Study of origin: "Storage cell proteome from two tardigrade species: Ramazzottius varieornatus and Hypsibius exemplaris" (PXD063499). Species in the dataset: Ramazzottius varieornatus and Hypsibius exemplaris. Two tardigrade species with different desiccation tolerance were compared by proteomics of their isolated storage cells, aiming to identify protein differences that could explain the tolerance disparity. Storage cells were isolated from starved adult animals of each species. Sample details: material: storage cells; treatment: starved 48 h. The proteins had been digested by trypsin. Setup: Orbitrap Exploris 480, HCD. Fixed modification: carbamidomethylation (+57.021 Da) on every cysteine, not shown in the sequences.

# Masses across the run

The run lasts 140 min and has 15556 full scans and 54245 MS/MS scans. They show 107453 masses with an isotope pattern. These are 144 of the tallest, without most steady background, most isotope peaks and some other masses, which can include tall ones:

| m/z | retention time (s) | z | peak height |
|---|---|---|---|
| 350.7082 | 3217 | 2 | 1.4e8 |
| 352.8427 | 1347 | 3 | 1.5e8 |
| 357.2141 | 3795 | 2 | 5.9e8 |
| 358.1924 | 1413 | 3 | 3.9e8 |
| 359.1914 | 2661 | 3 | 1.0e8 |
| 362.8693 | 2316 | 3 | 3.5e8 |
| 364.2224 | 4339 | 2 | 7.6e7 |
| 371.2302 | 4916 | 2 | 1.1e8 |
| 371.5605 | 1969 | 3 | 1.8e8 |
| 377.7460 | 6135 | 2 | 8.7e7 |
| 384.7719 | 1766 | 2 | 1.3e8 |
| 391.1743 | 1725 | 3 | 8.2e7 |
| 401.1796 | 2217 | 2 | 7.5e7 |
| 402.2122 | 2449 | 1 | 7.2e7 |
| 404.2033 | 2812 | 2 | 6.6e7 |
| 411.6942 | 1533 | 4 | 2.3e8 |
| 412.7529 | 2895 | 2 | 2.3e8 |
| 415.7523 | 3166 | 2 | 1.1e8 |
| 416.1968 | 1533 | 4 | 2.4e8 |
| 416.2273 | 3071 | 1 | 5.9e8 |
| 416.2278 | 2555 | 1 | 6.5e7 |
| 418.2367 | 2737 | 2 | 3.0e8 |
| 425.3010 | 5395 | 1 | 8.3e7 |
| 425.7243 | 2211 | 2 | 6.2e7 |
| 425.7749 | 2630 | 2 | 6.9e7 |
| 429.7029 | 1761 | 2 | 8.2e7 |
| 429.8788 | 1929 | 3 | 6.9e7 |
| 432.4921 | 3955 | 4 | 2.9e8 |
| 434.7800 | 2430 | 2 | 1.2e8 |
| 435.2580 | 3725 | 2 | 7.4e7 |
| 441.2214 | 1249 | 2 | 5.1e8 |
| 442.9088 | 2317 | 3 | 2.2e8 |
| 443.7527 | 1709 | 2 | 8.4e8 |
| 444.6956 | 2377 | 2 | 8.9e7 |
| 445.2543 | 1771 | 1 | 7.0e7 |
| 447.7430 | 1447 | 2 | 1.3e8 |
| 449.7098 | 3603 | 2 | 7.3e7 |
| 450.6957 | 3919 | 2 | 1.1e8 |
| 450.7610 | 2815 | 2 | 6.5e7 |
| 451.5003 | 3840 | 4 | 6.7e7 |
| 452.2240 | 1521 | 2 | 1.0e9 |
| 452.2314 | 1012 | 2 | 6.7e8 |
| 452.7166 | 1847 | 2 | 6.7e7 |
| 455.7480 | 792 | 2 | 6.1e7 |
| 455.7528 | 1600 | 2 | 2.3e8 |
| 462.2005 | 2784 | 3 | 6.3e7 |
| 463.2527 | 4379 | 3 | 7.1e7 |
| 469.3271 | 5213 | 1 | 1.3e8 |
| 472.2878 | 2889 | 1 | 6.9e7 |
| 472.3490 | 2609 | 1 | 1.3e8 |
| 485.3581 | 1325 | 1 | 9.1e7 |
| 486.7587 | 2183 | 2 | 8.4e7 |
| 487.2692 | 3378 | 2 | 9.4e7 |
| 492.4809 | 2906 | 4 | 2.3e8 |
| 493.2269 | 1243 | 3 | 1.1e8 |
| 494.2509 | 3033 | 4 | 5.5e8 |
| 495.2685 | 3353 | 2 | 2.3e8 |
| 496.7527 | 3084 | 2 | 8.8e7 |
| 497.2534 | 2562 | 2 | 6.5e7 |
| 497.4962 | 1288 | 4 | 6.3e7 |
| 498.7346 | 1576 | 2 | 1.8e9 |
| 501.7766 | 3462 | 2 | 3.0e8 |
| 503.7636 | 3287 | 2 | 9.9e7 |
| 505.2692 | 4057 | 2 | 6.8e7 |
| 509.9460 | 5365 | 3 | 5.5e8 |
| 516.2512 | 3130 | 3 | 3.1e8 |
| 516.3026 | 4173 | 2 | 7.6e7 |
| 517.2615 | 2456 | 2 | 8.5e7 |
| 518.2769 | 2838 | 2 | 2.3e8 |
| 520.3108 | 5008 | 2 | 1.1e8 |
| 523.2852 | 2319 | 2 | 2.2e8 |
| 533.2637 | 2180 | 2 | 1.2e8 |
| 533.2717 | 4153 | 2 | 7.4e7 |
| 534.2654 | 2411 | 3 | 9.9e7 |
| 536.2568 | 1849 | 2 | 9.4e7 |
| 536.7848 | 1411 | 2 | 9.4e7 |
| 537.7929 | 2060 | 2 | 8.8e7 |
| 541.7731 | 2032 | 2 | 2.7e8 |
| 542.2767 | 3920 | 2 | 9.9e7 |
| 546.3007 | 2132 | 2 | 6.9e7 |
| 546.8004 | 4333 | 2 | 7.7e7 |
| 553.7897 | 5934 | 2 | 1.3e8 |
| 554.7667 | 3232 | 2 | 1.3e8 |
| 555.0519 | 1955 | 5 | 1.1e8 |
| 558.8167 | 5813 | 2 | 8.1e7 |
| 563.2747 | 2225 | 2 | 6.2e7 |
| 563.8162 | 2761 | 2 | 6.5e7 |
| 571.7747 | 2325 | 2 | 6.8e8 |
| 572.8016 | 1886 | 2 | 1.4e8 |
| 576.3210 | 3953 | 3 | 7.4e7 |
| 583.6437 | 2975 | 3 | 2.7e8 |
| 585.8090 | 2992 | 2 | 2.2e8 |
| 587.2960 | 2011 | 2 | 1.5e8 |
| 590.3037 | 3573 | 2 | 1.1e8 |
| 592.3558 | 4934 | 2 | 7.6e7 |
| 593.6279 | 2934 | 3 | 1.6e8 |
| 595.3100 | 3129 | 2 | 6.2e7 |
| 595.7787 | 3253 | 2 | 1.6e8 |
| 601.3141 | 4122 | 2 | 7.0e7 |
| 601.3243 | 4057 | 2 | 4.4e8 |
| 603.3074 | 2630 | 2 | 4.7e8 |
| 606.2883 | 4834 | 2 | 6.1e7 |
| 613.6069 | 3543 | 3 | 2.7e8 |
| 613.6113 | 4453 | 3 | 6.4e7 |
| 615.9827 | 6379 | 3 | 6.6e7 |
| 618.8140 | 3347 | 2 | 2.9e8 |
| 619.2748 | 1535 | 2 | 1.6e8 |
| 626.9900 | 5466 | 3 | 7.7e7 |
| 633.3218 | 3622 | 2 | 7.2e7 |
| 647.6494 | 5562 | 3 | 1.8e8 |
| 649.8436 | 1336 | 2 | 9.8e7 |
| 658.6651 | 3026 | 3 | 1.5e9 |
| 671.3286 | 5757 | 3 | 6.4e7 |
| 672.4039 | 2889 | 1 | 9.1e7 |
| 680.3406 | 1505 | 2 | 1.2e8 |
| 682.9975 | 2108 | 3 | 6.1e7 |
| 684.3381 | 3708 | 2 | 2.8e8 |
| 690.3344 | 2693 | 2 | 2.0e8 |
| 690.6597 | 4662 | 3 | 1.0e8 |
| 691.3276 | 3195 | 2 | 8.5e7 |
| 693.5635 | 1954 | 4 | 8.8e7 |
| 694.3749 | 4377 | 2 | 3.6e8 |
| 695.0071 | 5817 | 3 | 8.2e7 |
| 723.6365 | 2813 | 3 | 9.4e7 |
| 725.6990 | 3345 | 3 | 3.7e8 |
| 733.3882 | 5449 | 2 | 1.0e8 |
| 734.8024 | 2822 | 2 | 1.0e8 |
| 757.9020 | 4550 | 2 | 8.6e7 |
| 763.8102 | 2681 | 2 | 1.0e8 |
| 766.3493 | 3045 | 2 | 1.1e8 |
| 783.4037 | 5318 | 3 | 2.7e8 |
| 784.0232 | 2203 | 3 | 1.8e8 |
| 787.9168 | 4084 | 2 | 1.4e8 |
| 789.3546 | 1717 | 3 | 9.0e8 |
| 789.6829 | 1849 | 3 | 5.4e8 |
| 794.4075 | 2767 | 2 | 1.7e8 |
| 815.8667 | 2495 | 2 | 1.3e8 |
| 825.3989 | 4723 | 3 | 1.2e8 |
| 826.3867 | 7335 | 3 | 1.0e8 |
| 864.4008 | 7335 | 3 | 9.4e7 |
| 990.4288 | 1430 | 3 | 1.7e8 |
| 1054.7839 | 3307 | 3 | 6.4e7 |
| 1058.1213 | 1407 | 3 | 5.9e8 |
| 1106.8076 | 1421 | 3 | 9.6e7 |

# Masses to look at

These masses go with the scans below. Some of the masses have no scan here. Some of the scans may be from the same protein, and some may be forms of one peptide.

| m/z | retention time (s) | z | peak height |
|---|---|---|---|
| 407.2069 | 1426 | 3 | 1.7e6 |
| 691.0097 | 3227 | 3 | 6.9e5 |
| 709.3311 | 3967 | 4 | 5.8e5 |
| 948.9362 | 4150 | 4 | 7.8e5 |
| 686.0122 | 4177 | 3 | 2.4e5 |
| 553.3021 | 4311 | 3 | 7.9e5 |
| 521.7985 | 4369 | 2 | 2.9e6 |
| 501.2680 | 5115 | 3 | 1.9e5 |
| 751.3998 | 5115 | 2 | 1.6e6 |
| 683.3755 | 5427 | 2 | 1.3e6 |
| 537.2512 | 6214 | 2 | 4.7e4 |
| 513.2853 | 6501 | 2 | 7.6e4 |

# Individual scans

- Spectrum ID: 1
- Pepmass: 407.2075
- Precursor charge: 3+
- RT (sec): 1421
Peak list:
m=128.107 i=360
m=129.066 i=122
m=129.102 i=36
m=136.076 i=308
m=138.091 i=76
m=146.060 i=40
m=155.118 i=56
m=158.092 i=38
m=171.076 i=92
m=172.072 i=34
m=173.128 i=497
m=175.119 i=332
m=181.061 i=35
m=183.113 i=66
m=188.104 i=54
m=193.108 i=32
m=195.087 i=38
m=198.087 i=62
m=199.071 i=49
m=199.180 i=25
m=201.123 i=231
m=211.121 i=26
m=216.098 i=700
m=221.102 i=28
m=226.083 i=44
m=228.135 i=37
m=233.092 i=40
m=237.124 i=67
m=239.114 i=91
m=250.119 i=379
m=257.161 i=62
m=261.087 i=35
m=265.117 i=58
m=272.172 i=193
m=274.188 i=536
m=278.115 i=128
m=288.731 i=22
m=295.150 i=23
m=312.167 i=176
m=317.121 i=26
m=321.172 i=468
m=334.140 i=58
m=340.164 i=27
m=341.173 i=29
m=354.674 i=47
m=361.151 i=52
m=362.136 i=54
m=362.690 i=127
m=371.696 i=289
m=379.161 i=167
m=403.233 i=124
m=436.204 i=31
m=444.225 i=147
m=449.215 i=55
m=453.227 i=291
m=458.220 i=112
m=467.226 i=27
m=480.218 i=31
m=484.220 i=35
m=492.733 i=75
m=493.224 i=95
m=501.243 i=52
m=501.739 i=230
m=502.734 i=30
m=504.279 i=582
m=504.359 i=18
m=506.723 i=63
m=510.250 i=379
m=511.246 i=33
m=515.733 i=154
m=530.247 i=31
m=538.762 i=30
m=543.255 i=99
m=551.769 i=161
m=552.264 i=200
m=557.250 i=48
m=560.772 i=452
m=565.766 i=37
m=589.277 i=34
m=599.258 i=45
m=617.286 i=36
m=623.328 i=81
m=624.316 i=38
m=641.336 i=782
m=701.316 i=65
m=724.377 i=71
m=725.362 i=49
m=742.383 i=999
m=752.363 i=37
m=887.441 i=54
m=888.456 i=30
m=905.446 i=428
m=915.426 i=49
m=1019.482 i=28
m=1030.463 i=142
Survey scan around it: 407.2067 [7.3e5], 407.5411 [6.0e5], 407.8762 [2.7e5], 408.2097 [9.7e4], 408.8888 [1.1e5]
Candidate: VTNYTHTEVR (confidence 0.99)
From: CAHS5 (RvY_00945-1, A0A1D1UPC3)
Identified fragments:
175.119: y(1) +R
274.188: y(2) +V
403.233: y(3) +E
504.279: y(4) +T
641.336: y(5) +H
321.172: y(5) 2+
742.383: y(6) +T
371.696: y(6) 2+
905.446: y(7) +Y
453.227: y(7) 2+
1019.482: y(8) +N
510.250: y(8) 2+
560.772: y(9) 2+ +T
201.123: b(2) +VT
158.092: y(1)-NH3
257.161: y(2)-NH3
623.328: y(5)-H2O
624.316: y(5)-NH3
312.167: y(5)-H2O 2+
724.377: y(6)-H2O
725.362: y(6)-NH3
362.690: y(6)-H2O 2+
887.441: y(7)-H2O
444.225: y(7)-H2O 2+
501.243: y(8)-H2O 2+
501.739: y(8)-NH3 2+
551.769: y(9)-H2O 2+
552.264: y(9)-NH3 2+
183.113: b(2)-H2O
173.128: a(2)
188.104: internal TN-CO
198.087: internal TN-H2O
211.121: internal TH-CO
216.098: internal TN
221.102: internal TH-H2O
237.124: internal YT-CO
239.114: internal TH
250.119: internal NY-CO
265.117: internal YT
278.115: internal NY
340.164: internal THT
361.151: internal TNY-H2O
379.161: internal TNY
467.226: internal HTEV
136.076: immonium Y

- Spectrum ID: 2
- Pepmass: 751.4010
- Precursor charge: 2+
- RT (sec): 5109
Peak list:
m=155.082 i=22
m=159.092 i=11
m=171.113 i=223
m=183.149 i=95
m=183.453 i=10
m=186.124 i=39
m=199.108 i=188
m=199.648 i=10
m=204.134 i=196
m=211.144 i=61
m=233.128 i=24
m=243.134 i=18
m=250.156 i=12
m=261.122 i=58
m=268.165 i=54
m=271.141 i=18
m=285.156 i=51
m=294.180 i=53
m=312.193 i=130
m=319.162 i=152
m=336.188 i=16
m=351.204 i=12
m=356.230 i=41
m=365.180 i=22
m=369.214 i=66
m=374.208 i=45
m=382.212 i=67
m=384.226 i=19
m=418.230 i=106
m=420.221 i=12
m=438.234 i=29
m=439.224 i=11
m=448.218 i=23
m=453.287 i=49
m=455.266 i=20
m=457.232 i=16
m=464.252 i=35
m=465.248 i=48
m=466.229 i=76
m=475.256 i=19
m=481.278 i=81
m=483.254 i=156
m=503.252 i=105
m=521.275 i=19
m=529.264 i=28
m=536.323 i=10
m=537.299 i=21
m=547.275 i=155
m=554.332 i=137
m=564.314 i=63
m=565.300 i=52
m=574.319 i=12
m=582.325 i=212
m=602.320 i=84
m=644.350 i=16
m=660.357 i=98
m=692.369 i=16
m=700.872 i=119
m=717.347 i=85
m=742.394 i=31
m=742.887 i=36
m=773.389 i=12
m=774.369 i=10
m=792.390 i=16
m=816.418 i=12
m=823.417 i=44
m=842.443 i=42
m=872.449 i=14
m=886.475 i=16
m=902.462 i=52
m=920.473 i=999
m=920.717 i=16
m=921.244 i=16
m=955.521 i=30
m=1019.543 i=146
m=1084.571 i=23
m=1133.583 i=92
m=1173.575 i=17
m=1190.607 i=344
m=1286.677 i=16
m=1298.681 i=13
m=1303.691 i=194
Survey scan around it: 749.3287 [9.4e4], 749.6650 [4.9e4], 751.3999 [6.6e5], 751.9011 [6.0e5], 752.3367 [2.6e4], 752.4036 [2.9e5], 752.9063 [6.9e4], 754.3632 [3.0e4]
Candidate: TPLGNVPYIEVDGK (confidence 0.99)
From: glutathione transferase (RvY_08287, A0A1D1V5A4)
Identified fragments:
204.134: y(2) +GK
319.162: y(3) +D
418.230: y(4) +V
547.275: y(5) +E
660.357: y(6) +I
823.417: y(7) +Y
920.473: y(8) +P
1019.543: y(9) +V
1133.583: y(10) +N
1190.607: y(11) +G
1303.691: y(12) +L
700.872: y(13) 2+ +P
199.108: b(2) +TP
312.193: b(3) +L
369.214: b(4) +G
483.254: b(5) +N
582.325: b(6) +V
842.443: b(8) +PY
955.521: b(9) +I
1084.571: b(10) +E
186.124: y(2)-H2O
529.264: y(5)-H2O
902.462: y(8)-H2O
1173.575: y(11)-NH3
692.369: y(13)-NH3 2+
294.180: b(3)-H2O
351.204: b(4)-H2O
465.248: b(5)-H2O
466.229: b(5)-NH3
564.314: b(6)-H2O
565.300: b(6)-NH3
171.113: a(2)
554.332: a(6)
742.394: precursor-H2O 2+
742.887: precursor-NH3 2+
183.149: internal PL-CO
211.144: internal PL
233.128: internal PY-CO
243.134: internal IE
261.122: internal PY
268.165: internal PLG
271.141: internal GNV
285.156: internal LGN
374.208: internal PYI
382.212: internal PLGN
384.226: internal LGNV
457.232: internal IEVD
481.278: internal PLGNV
503.252: internal PYIE
602.320: internal PYIEV
717.347: internal PYIEVD

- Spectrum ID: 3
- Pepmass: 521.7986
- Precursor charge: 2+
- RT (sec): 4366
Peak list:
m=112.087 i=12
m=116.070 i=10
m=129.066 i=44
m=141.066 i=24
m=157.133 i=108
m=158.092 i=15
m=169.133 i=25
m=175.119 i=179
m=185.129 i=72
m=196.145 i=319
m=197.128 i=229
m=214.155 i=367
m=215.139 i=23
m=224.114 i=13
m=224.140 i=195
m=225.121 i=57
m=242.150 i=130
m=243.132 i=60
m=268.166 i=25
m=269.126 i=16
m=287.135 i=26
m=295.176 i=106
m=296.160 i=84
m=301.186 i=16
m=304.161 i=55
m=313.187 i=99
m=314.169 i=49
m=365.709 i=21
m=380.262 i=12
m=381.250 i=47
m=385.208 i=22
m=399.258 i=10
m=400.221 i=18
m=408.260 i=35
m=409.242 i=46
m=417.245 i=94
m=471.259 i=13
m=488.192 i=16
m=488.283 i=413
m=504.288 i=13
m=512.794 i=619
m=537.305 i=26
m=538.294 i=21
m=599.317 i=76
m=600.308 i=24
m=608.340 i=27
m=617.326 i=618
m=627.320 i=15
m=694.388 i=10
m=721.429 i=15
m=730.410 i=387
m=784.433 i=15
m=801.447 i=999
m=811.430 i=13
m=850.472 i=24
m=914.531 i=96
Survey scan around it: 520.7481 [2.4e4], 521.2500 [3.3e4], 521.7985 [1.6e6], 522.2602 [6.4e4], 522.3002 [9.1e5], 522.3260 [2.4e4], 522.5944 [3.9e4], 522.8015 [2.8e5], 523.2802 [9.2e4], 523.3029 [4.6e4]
Candidate: QLALEALER (confidence 0.99)
From: CAHS5 (RvY_00945-1, A0A1D1UPC3)
Identified fragments:
175.119: y(1) +R
304.161: y(2) +E
417.245: y(3) +L
488.283: y(4) +A
617.326: y(5) +E
730.410: y(6) +L
365.709: y(6) 2+
801.447: y(7) +A
914.531: y(8) +L
242.150: b(2) +QL
313.187: b(3) +A
158.092: y(1)-NH3
287.135: y(2)-NH3
400.221: y(3)-NH3
471.259: y(4)-NH3
599.317: y(5)-H2O
224.140: b(2)-H2O
225.121: b(2)-NH3
295.176: b(3)-H2O
296.160: b(3)-NH3
408.260: b(4)-H2O
409.242: b(4)-NH3
537.305: b(5)-H2O
608.340: b(6)-H2O
721.429: b(7)-H2O
850.472: b(8)-H2O
214.155: a(2)
512.794: precursor-H2O 2+
157.133: internal LA-CO
185.129: internal LA
215.139: internal LE-CO
243.132: internal LE
314.169: internal ALE
385.208: internal ALEA
112.087: immonium R-NH3

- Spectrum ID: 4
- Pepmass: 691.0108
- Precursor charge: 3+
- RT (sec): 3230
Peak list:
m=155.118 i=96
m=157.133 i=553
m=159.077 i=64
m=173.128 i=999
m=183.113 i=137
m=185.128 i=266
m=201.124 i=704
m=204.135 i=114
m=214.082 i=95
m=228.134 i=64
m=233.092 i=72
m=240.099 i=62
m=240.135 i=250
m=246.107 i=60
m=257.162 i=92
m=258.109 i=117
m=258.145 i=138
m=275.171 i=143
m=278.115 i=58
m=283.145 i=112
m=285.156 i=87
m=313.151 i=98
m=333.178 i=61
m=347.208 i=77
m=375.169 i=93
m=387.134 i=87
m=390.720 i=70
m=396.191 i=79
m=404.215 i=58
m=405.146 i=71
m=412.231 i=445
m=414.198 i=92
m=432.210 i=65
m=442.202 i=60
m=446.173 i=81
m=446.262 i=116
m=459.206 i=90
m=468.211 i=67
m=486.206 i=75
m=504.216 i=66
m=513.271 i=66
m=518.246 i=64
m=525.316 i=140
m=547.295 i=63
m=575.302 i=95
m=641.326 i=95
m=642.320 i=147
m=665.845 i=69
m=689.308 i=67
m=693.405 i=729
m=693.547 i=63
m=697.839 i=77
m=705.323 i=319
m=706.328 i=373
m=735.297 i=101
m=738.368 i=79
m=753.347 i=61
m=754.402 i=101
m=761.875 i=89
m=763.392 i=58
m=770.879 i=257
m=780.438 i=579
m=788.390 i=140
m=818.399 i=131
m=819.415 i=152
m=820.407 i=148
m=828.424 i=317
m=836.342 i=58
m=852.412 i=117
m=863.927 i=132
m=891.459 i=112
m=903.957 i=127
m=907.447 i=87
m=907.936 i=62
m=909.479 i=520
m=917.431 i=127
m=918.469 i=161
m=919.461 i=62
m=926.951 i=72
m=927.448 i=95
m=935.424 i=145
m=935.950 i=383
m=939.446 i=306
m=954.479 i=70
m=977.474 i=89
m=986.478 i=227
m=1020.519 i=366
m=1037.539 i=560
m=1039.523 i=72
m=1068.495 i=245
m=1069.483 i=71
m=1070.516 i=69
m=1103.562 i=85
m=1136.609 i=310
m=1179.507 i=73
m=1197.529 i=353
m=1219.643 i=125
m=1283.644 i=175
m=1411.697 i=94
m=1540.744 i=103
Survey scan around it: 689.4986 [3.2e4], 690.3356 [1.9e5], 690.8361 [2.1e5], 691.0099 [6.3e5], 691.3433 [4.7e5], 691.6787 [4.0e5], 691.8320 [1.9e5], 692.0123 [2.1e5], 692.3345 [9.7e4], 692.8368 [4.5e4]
Candidate: VTGSSVEQM[Oxidation]VQESPALHQK (confidence 0.99)
From: CAHS5 (RvY_00945-1, A0A1D1UPC3)
Identified fragments:
275.171: y(2) +QK
412.231: y(3) +H
525.316: y(4) +L
693.405: y(6) +PA
347.208: y(6) 2+
780.438: y(7) +S
390.720: y(7) 2+
909.479: y(8) +E
1037.539: y(9) +Q
1136.609: y(10) +V
1283.644: y(11) +M[Oxidation]
642.320: y(11) 2+
1411.697: y(12) +Q
1540.744: y(13) +E
770.879: y(13) 2+
820.407: y(14) 2+ +V
863.927: y(15) 2+ +S
907.447: y(16) 2+ +S
935.950: y(17) 2+ +G
986.478: y(18) 2+ +T
201.124: b(2) +VT
258.145: b(3) +G
432.210: b(5) +SS
788.390: b(8) +VEQ
935.424: b(9) +M[Oxidation]
257.162: y(2)-H2O
891.459: y(8)-H2O
1020.519: y(9)-NH3
1219.643: y(11)-CH4SO
697.839: y(12)-NH3 2+
761.875: y(13)-H2O 2+
903.957: y(17)-CH4SO 2+
926.951: y(17)-H2O 2+
927.448: y(17)-NH3 2+
954.479: y(18)-CH4SO 2+
977.474: y(18)-H2O 2+
183.113: b(2)-H2O
240.135: b(3)-H2O
414.198: b(5)-H2O
513.271: b(6)-H2O
173.128: a(2)
404.215: a(5)
159.077: internal TG
228.134: internal VQ
240.099: internal EQ-H2O
246.107: internal TGS
258.109: internal EQ
375.169: internal QM[Oxidation]V
387.134: internal EQM[Oxidation]-H2O
405.146: internal EQM[Oxidation]
504.216: internal VEQM[Oxidation]
Another precursor seems to contribute: ALEESNYELEGK, charge 2, m/z 691.33; its peaks: b(2) 185.128, y(2) 204.135, y(3) 333.178, y(4) 446.262, y(5) 575.302, y(6) 738.368, y(7) 852.412, y(8) 939.446, y(10) 1197.529

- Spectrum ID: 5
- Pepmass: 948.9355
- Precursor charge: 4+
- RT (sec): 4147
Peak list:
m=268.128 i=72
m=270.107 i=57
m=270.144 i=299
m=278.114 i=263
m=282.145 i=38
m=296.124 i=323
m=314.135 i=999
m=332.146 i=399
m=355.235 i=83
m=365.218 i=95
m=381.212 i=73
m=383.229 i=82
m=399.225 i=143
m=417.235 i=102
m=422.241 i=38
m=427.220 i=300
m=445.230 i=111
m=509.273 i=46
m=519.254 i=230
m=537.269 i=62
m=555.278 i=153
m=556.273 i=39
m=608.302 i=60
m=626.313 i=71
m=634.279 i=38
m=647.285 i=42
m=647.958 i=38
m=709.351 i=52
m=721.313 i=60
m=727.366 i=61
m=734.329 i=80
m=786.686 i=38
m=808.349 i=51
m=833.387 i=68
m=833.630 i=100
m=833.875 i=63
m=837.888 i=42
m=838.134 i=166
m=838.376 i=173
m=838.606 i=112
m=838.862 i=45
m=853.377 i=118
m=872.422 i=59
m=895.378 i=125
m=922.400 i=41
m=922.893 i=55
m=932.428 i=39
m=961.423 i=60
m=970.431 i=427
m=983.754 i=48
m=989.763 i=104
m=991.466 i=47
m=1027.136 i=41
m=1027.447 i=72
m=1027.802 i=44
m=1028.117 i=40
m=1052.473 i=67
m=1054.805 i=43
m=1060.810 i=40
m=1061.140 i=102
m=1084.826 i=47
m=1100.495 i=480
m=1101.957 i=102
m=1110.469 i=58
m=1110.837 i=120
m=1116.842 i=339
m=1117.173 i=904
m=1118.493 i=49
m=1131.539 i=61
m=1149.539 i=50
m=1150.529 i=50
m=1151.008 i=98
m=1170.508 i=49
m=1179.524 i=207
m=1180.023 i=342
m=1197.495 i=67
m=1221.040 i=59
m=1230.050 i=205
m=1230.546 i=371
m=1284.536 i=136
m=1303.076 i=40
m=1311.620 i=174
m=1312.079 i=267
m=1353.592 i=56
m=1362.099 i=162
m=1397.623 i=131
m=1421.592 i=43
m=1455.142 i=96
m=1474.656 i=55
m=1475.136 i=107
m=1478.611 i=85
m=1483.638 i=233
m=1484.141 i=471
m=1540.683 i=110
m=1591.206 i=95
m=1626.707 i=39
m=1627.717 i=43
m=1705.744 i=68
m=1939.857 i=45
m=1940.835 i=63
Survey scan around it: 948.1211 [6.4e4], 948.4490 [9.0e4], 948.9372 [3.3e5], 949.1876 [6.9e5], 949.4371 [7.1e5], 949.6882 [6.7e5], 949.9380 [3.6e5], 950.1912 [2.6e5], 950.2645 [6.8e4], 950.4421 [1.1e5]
Candidate: ETTIPATLGDATYTGTPYPHGGLGHSSSQSSSDSQER (confidence 0.99)
From: CAHS5 (RvY_00945-1, A0A1D1UPC3)
Identified fragments:
519.254: y(4)
634.279: y(5) +D
721.313: y(6) +S
808.349: y(7) +S
895.378: y(8) +S
1110.469: y(10) +SQ
1197.495: y(11) +S
1284.536: y(12) +S
1421.592: y(13) +H
1478.611: y(14) +G
1705.744: y(17) +GGL
853.377: y(17) 2+
1939.857: y(19) +PH
970.431: y(19) 2+
647.285: y(19) 3+
1100.495: y(21) 2+ +PY
1151.008: y(22) 2+ +T
1179.524: y(23) 2+ +G
786.686: y(23) 3+
1230.050: y(24) 2+ +T
1362.099: y(26) 2+ +TY
1397.623: y(27) 2+ +A
1455.142: y(28) 2+ +D
1483.638: y(29) 2+ +G
1027.136: y(30) 3+ +L
1060.810: y(31) 3+ +T
1116.842: y(33) 3+ +PA
332.146: b(3) +ETT
445.230: b(4) +I
961.423: y(19)-H2O 2+
1170.508: y(23)-H2O 2+
1221.040: y(24)-H2O 2+
1303.076: y(25)-NH3 2+
1353.592: y(26)-NH3 2+
1474.656: y(29)-H2O 2+
1475.136: y(29)-NH3 2+
314.135: b(3)-H2O
427.220: b(4)-H2O
417.235: a(4)
270.144: internal PAT
383.229: internal TIPA
555.278: internal PATLGD
1061.140: y(31) 3+ 13C
1117.173: y(33) 3+ 13C
1180.023: y(23) 2+ 13C
1230.546: y(24) 2+ 13C
1484.141: y(29) 2+ 13C

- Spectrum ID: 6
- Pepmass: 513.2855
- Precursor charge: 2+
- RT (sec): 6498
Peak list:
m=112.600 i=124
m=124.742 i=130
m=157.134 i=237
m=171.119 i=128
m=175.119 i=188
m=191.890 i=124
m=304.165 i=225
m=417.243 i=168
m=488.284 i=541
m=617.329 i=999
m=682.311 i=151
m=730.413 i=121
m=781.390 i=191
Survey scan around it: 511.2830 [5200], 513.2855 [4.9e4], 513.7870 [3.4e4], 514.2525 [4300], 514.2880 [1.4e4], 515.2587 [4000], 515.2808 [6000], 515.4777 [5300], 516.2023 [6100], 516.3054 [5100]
Compared with scan 3, the neutral mass is about 17.03 Da lighter. Recurring here: that scan's y(1), y(2), y(3), y(4), y(5) and y(6).
Candidate: [Gln->pyro-Glu]-QLALEALER (confidence 0.99)
From: CAHS5 (RvY_00945-1, A0A1D1UPC3)
Identified fragments:
175.119: y(1) +R
304.165: y(2) +E
417.243: y(3) +L
488.284: y(4) +A
617.329: y(5) +E
730.413: y(6) +L

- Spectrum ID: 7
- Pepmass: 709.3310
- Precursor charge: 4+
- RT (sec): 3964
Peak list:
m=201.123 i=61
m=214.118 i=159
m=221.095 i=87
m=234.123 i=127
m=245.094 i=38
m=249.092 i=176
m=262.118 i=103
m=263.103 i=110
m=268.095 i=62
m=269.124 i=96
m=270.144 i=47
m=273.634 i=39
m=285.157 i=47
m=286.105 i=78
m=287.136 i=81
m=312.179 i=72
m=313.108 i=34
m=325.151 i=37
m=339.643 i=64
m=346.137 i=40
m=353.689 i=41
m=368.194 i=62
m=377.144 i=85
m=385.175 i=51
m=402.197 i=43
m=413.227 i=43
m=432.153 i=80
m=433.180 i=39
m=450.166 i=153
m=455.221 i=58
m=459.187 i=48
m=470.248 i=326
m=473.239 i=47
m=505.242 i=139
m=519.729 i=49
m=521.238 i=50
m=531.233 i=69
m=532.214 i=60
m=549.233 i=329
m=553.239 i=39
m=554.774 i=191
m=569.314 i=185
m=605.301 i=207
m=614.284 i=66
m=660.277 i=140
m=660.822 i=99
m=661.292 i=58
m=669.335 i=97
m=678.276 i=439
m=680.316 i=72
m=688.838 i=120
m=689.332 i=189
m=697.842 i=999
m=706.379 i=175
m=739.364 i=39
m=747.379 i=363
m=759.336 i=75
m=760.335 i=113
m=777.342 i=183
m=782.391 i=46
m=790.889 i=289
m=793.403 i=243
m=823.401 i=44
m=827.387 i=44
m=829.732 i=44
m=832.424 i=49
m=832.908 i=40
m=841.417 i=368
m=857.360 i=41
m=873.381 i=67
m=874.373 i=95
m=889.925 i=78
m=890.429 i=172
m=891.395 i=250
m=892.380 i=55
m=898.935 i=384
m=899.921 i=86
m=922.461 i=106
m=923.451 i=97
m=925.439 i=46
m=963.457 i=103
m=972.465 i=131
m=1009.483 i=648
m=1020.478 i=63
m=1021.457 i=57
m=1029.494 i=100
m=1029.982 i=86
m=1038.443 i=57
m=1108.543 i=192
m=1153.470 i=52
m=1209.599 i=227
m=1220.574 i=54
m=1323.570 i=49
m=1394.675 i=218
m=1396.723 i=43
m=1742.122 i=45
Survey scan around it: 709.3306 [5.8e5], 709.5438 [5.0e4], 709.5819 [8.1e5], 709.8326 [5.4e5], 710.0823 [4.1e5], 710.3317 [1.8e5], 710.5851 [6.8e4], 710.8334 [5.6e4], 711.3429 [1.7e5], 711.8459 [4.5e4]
Candidate: M[Oxidation]TSNVEVNFDTSVGQTVSESHVGTHR (confidence 0.99)
From: CAHS5 (RvY_00945-1, A0A1D1UPC3)
Identified fragments:
312.179: y(2) +HR
413.227: y(3) +T
470.248: y(4) +G
569.314: y(5) +V
285.157: y(5) 2+
706.379: y(6) +H
353.689: y(6) 2+
793.403: y(7) +S
922.461: y(8) +E
1009.483: y(9) +S
505.242: y(9) 2+
1108.543: y(10) +V
554.774: y(10) 2+
1209.599: y(11) +T
605.301: y(11) 2+
669.335: y(12) 2+ +Q
1394.675: y(13) +G
697.842: y(13) 2+
747.379: y(14) 2+ +V
790.889: y(15) 2+ +S
841.417: y(16) 2+ +T
898.935: y(17) 2+ +D
972.465: y(18) 2+ +F
1029.494: y(19) 2+ +N
249.092: b(2) +M[Oxidation]T
450.166: b(4) +SN
549.233: b(5) +V
678.276: b(6) +E
777.342: b(7) +V
891.395: b(8) +N
1038.443: b(9) +F
1153.470: b(10) +D
660.822: y(12)-NH3 2+
688.838: y(13)-H2O 2+
689.332: y(13)-NH3 2+
782.391: y(15)-NH3 2+
832.424: y(16)-H2O 2+
832.908: y(16)-NH3 2+
889.925: y(17)-H2O 2+
890.429: y(17)-NH3 2+
963.457: y(18)-H2O 2+
1020.478: y(19)-H2O 2+
432.153: b(4)-H2O
531.233: b(5)-H2O
532.214: b(5)-NH3
660.277: b(6)-H2O
759.336: b(7)-H2O
827.387: b(8)-CH4SO
873.381: b(8)-H2O
874.373: b(8)-NH3
1323.570: b(12)-H2O
221.095: a(2)
521.238: a(5)
201.123: internal TV
214.118: internal NV
234.123: internal NF-CO
262.118: internal NF
263.103: internal FD
269.124: internal GQT-H2O
287.136: internal GQT
377.144: internal NFD
402.197: internal TSNV

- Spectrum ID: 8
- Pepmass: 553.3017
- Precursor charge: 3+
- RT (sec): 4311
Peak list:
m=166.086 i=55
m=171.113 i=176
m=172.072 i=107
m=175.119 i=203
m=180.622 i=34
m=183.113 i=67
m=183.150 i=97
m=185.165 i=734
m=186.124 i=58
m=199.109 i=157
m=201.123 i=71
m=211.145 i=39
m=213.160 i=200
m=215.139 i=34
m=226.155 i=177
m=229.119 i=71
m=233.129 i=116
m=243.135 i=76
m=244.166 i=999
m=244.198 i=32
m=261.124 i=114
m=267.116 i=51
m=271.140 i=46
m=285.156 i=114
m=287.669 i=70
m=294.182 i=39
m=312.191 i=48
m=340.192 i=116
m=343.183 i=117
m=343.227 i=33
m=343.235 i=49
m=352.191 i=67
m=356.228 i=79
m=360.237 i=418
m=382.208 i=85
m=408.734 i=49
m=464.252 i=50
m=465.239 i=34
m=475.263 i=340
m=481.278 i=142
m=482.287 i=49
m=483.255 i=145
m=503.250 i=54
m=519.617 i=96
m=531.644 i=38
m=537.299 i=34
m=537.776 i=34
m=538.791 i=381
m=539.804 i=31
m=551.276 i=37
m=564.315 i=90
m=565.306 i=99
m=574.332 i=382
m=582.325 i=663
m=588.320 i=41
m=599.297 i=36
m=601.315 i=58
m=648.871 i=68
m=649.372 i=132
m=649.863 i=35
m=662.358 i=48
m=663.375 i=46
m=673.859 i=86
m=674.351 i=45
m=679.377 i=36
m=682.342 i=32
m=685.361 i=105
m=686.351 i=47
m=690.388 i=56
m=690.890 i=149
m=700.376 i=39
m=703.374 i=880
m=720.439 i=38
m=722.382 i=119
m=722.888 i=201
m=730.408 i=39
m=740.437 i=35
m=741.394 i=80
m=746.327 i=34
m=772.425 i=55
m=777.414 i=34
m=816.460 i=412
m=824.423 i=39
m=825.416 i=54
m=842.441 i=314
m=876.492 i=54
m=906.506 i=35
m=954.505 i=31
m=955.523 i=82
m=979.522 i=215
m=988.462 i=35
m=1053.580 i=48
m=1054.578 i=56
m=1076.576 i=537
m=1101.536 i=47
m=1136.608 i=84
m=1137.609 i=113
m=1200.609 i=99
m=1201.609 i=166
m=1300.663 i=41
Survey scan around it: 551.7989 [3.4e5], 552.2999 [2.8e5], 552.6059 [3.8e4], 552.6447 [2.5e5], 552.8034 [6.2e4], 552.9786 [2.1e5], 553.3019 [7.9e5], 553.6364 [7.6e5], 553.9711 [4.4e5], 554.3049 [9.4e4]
Against scan 2, this peptide measures about 156.10 Da heavier. Recurring here: scan 2's b(2), b(3), b(5), b(6), b(8) and b(9). Shifted by that mass: scan 2's y(2) to 360.237 (y(3) here), y(3) to 475.263 (y(4) here), y(4) to 574.332 (y(5) here), y(5) to 703.374 (y(6) here), y(6) to 816.460 (y(7) here).
Candidate: TPLGNVPYIEVDGKR (confidence 0.98)
From: glutathione transferase (RvY_08287, A0A1D1V5A4)
Identified fragments:
175.119: y(1) +R
360.237: y(3) +GK
180.622: y(3) 2+
475.263: y(4) +D
574.332: y(5) +V
287.669: y(5) 2+
703.374: y(6) +E
352.191: y(6) 2+
816.460: y(7) +I
408.734: y(7) 2+
979.522: y(8) +Y
1076.576: y(9) +P
538.791: y(9) 2+
588.320: y(10) 2+ +V
673.859: y(12) 2+ +GN
519.617: y(14) 3+ +PL
199.109: b(2) +TP
312.191: b(3) +L
483.255: b(5) +GN
582.325: b(6) +V
679.377: b(7) +P
842.441: b(8) +Y
955.523: b(9) +I
685.361: y(6)-H2O
686.351: y(6)-NH3
343.183: y(6)-H2O 2+
294.182: b(3)-H2O
564.315: b(6)-H2O
662.358: b(7)-NH3
824.423: b(8)-H2O
825.416: b(8)-NH3
171.113: a(2)
172.072: internal GN
183.150: internal PL-CO
186.124: internal GK
201.123: internal EV-CO
211.145: internal PL
215.139: internal IE-CO
229.119: internal EV
233.129: internal PY-CO
243.135: internal IE
261.124: internal PY
271.140: internal GNV
285.156: internal LGN
382.208: internal PLGN
481.278: internal PLGNV
503.250: internal PYIE

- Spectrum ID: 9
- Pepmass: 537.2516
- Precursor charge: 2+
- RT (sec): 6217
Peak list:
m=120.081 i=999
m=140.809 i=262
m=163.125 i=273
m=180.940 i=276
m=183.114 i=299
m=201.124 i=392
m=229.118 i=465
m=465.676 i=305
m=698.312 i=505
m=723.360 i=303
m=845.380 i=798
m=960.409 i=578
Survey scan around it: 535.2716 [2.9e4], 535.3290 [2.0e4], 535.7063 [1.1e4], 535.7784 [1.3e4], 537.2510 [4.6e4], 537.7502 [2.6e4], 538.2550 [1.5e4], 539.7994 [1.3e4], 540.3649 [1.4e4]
Candidate: IDFGEW[Dioxidation]FK (confidence 0.35)
From: glutathione transferase (RvY_08287, A0A1D1V5A4), if the peptide is right
Identified fragments:
698.312: y(5)
845.380: y(6) +F
960.409: y(7) +D
229.118: b(2) +ID
201.124: a(2)
120.081: immonium F

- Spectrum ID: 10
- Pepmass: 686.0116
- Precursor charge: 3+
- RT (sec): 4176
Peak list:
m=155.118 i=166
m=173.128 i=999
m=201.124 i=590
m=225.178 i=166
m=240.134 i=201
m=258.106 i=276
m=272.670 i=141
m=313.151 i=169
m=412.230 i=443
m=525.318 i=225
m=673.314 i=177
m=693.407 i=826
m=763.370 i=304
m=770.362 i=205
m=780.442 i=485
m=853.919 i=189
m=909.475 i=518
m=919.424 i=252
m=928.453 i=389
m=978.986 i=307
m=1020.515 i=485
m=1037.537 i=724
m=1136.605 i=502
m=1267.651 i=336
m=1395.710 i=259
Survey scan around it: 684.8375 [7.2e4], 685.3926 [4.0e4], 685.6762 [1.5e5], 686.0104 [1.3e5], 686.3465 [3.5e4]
Candidate: VTGSSVEQMVQESPALHQK picked at isotope +1 (confidence 0.98)
From: CAHS5 (RvY_00945-1, A0A1D1UPC3)
Identified fragments:
412.230: y(3) +HQK
525.318: y(4) +L
693.407: y(6) +PA
780.442: y(7) +S
909.475: y(8) +E
1037.537: y(9) +Q
1136.605: y(10) +V
1267.651: y(11) +M
1395.710: y(12) +Q
201.124: b(2) +VT
919.424: b(9)
1020.515: y(9)-NH3
240.134: b(3)-H2O
770.362: b(8)-H2O
173.128: a(2)

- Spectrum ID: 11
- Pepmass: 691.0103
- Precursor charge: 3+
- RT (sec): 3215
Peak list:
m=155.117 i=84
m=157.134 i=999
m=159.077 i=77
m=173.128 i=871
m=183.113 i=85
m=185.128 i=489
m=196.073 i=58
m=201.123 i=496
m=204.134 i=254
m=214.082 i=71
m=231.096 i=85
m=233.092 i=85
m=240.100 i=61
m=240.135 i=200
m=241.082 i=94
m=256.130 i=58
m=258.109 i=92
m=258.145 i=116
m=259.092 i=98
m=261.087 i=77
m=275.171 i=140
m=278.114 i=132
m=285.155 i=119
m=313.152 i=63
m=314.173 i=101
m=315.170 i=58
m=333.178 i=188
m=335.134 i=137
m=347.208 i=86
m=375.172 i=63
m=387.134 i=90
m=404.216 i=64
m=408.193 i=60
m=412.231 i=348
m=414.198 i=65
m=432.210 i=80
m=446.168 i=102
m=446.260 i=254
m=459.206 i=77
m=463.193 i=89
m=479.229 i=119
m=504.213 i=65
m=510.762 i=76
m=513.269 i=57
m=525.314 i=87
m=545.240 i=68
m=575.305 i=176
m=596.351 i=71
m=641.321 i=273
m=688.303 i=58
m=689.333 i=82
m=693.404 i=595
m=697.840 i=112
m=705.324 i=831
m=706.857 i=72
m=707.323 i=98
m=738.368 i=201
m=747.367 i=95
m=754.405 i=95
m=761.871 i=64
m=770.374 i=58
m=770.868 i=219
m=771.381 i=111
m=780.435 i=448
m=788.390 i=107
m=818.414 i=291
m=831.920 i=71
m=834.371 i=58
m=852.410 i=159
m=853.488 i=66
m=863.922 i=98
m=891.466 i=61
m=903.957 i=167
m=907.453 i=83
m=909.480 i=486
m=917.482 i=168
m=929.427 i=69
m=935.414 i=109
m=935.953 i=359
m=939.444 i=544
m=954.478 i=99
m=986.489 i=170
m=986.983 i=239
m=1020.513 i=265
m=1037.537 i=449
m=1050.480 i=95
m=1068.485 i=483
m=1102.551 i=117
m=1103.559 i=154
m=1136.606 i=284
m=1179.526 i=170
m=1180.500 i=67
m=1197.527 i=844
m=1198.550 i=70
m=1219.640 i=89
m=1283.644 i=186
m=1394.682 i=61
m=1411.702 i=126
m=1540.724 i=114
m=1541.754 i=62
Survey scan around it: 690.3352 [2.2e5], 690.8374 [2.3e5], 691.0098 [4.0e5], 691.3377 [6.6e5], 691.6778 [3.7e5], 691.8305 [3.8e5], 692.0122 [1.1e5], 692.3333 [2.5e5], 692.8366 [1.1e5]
The same precursor as scan 4 and at about the same time. Recurring here: that scan's y(9), y(10), y(11), y(12), y(13), y(13) 2+, y(15) 2+ and y(17) 2+.
Candidate: VTGSSVEQM[Oxidation]VQESPALHQK (confidence 0.99)
From: CAHS5 (RvY_00945-1, A0A1D1UPC3)
Identified fragments:
275.171: y(2) +QK
412.231: y(3) +H
525.314: y(4) +L
596.351: y(5) +A
693.404: y(6) +P
347.208: y(6) 2+
780.435: y(7) +S
909.480: y(8) +E
1037.537: y(9) +Q
1136.606: y(10) +V
1283.644: y(11) +M[Oxidation]
1411.702: y(12) +Q
1540.724: y(13) +E
770.868: y(13) 2+
863.922: y(15) 2+ +SV
935.953: y(17) 2+ +GS
201.123: b(2) +VT
258.145: b(3) +G
432.210: b(5) +SS
935.414: b(9)
891.466: y(8)-H2O
1020.513: y(9)-NH3
510.762: y(9)-NH3 2+
1219.640: y(11)-CH4SO
1394.682: y(12)-NH3
697.840: y(12)-NH3 2+
761.871: y(13)-H2O 2+
903.957: y(17)-CH4SO 2+
183.113: b(2)-H2O
240.135: b(3)-H2O
414.198: b(5)-H2O
513.269: b(6)-H2O
770.374: b(8)-H2O
173.128: a(2)
404.216: a(5)
159.077: internal TG
240.100: internal EQ-H2O
256.130: internal SPA
258.109: internal EQ
375.172: internal QM[Oxidation]V
504.213: internal VEQM[Oxidation]
Another precursor seems to contribute: ALEESNYELEGK, charge 2, m/z 691.33; its peaks: b(2) 185.128, y(2) 204.134, b(3) 314.173, y(3) 333.178, y(4) 446.260, y(5) 575.305, y(6) 738.368, y(7) 852.410, y(8) 939.444, y(9) 1068.485, y(10) 1197.527

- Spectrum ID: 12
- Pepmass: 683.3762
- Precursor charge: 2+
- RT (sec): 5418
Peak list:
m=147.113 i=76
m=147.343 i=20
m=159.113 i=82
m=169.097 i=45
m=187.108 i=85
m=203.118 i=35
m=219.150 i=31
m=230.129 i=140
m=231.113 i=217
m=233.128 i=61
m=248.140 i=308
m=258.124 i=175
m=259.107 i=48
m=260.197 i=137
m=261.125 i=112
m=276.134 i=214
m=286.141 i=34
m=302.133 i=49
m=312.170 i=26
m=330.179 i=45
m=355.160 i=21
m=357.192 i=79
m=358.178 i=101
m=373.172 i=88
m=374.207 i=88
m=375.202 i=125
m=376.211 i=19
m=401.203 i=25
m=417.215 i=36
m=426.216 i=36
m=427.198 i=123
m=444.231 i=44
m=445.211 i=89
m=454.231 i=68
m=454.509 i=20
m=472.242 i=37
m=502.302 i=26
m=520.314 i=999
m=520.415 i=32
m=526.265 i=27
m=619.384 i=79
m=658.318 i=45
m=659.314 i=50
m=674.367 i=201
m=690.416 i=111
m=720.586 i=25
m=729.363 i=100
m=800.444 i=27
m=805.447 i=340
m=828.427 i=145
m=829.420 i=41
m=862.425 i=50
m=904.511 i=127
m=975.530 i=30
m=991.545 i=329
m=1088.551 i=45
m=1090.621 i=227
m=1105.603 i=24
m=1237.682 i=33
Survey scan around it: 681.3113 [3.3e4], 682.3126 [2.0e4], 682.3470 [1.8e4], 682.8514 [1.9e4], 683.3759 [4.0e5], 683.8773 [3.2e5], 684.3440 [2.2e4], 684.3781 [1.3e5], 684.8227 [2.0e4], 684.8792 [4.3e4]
Candidate: QFVSVDAVPYLK (confidence 0.99)
From: glutathione transferase (RvY_08287, A0A1D1V5A4)
Identified fragments:
147.113: y(1) +K
260.197: y(2) +L
520.314: y(4) +PY
619.384: y(5) +V
690.416: y(6) +A
805.447: y(7) +D
904.511: y(8) +V
991.545: y(9) +S
1090.621: y(10) +V
1237.682: y(11) +F
276.134: b(2) +QF
375.202: b(3) +V
502.302: y(4)-H2O
258.124: b(2)-H2O
259.107: b(2)-NH3
357.192: b(3)-H2O
358.178: b(3)-NH3
445.211: b(4)-NH3
658.318: b(6)-H2O
729.363: b(7)-H2O
828.427: b(8)-H2O
1088.551: b(10)-H2O
248.140: a(2)
674.367: precursor-H2O 2+
159.113: internal VS-CO
169.097: internal VS-H2O
187.108: internal VS
233.128: internal PY-CO
261.125: internal PY
286.141: internal VDA
302.133: internal SVD
373.172: internal SVDA
374.207: internal PYL
401.203: internal VSVD

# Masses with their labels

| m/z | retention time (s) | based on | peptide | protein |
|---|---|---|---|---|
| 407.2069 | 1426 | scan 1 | VTNYTHTEVR | CAHS5 (A0A1D1UPC3) |
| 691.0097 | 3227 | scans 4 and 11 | VTGSSVEQM[Oxidation]VQESPALHQK | CAHS5 (A0A1D1UPC3) |
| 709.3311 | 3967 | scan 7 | M[Oxidation]TSNVEVNFDTSVGQTVSESHVGTHR | CAHS5 (A0A1D1UPC3) |
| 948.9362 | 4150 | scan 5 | ETTIPATLGDATYTGTPYPHGGLGHSSSQSSSDSQER | CAHS5 (A0A1D1UPC3) |
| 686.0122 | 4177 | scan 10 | VTGSSVEQMVQESPALHQK picked at isotope +1 | CAHS5 (A0A1D1UPC3) |
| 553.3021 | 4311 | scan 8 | TPLGNVPYIEVDGKR | glutathione transferase (A0A1D1V5A4) |
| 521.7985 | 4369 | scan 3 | QLALEALER | CAHS5 (A0A1D1UPC3) |
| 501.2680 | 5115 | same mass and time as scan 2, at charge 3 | TPLGNVPYIEVDGK | glutathione transferase (A0A1D1V5A4) |
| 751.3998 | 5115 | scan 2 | TPLGNVPYIEVDGK | glutathione transferase (A0A1D1V5A4) |
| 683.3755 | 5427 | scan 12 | QFVSVDAVPYLK | glutathione transferase (A0A1D1V5A4) |
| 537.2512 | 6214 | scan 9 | IDFGEW[Dioxidation]FK (only a guess) | glutathione transferase (A0A1D1V5A4), if the peptide is right |
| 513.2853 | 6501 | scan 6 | [Gln->pyro-Glu]-QLALEALER | CAHS5 (A0A1D1UPC3) |

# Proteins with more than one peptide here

- Scans 1, 3, 4, 5, 6, 7, 10 and 11: 5 peptides of CAHS5 (RvY_00945-1, A0A1D1UPC3). These scans cover residues 32-78, 112-130, 217-225 and 228-253 of its 261 residues.
- Scans 2, 8 and 12: 3 peptides of glutathione transferase (RvY_08287, A0A1D1V5A4). These scans cover residues 51-65 and 128-139 of its 214 residues. Scan 9 may belong here too.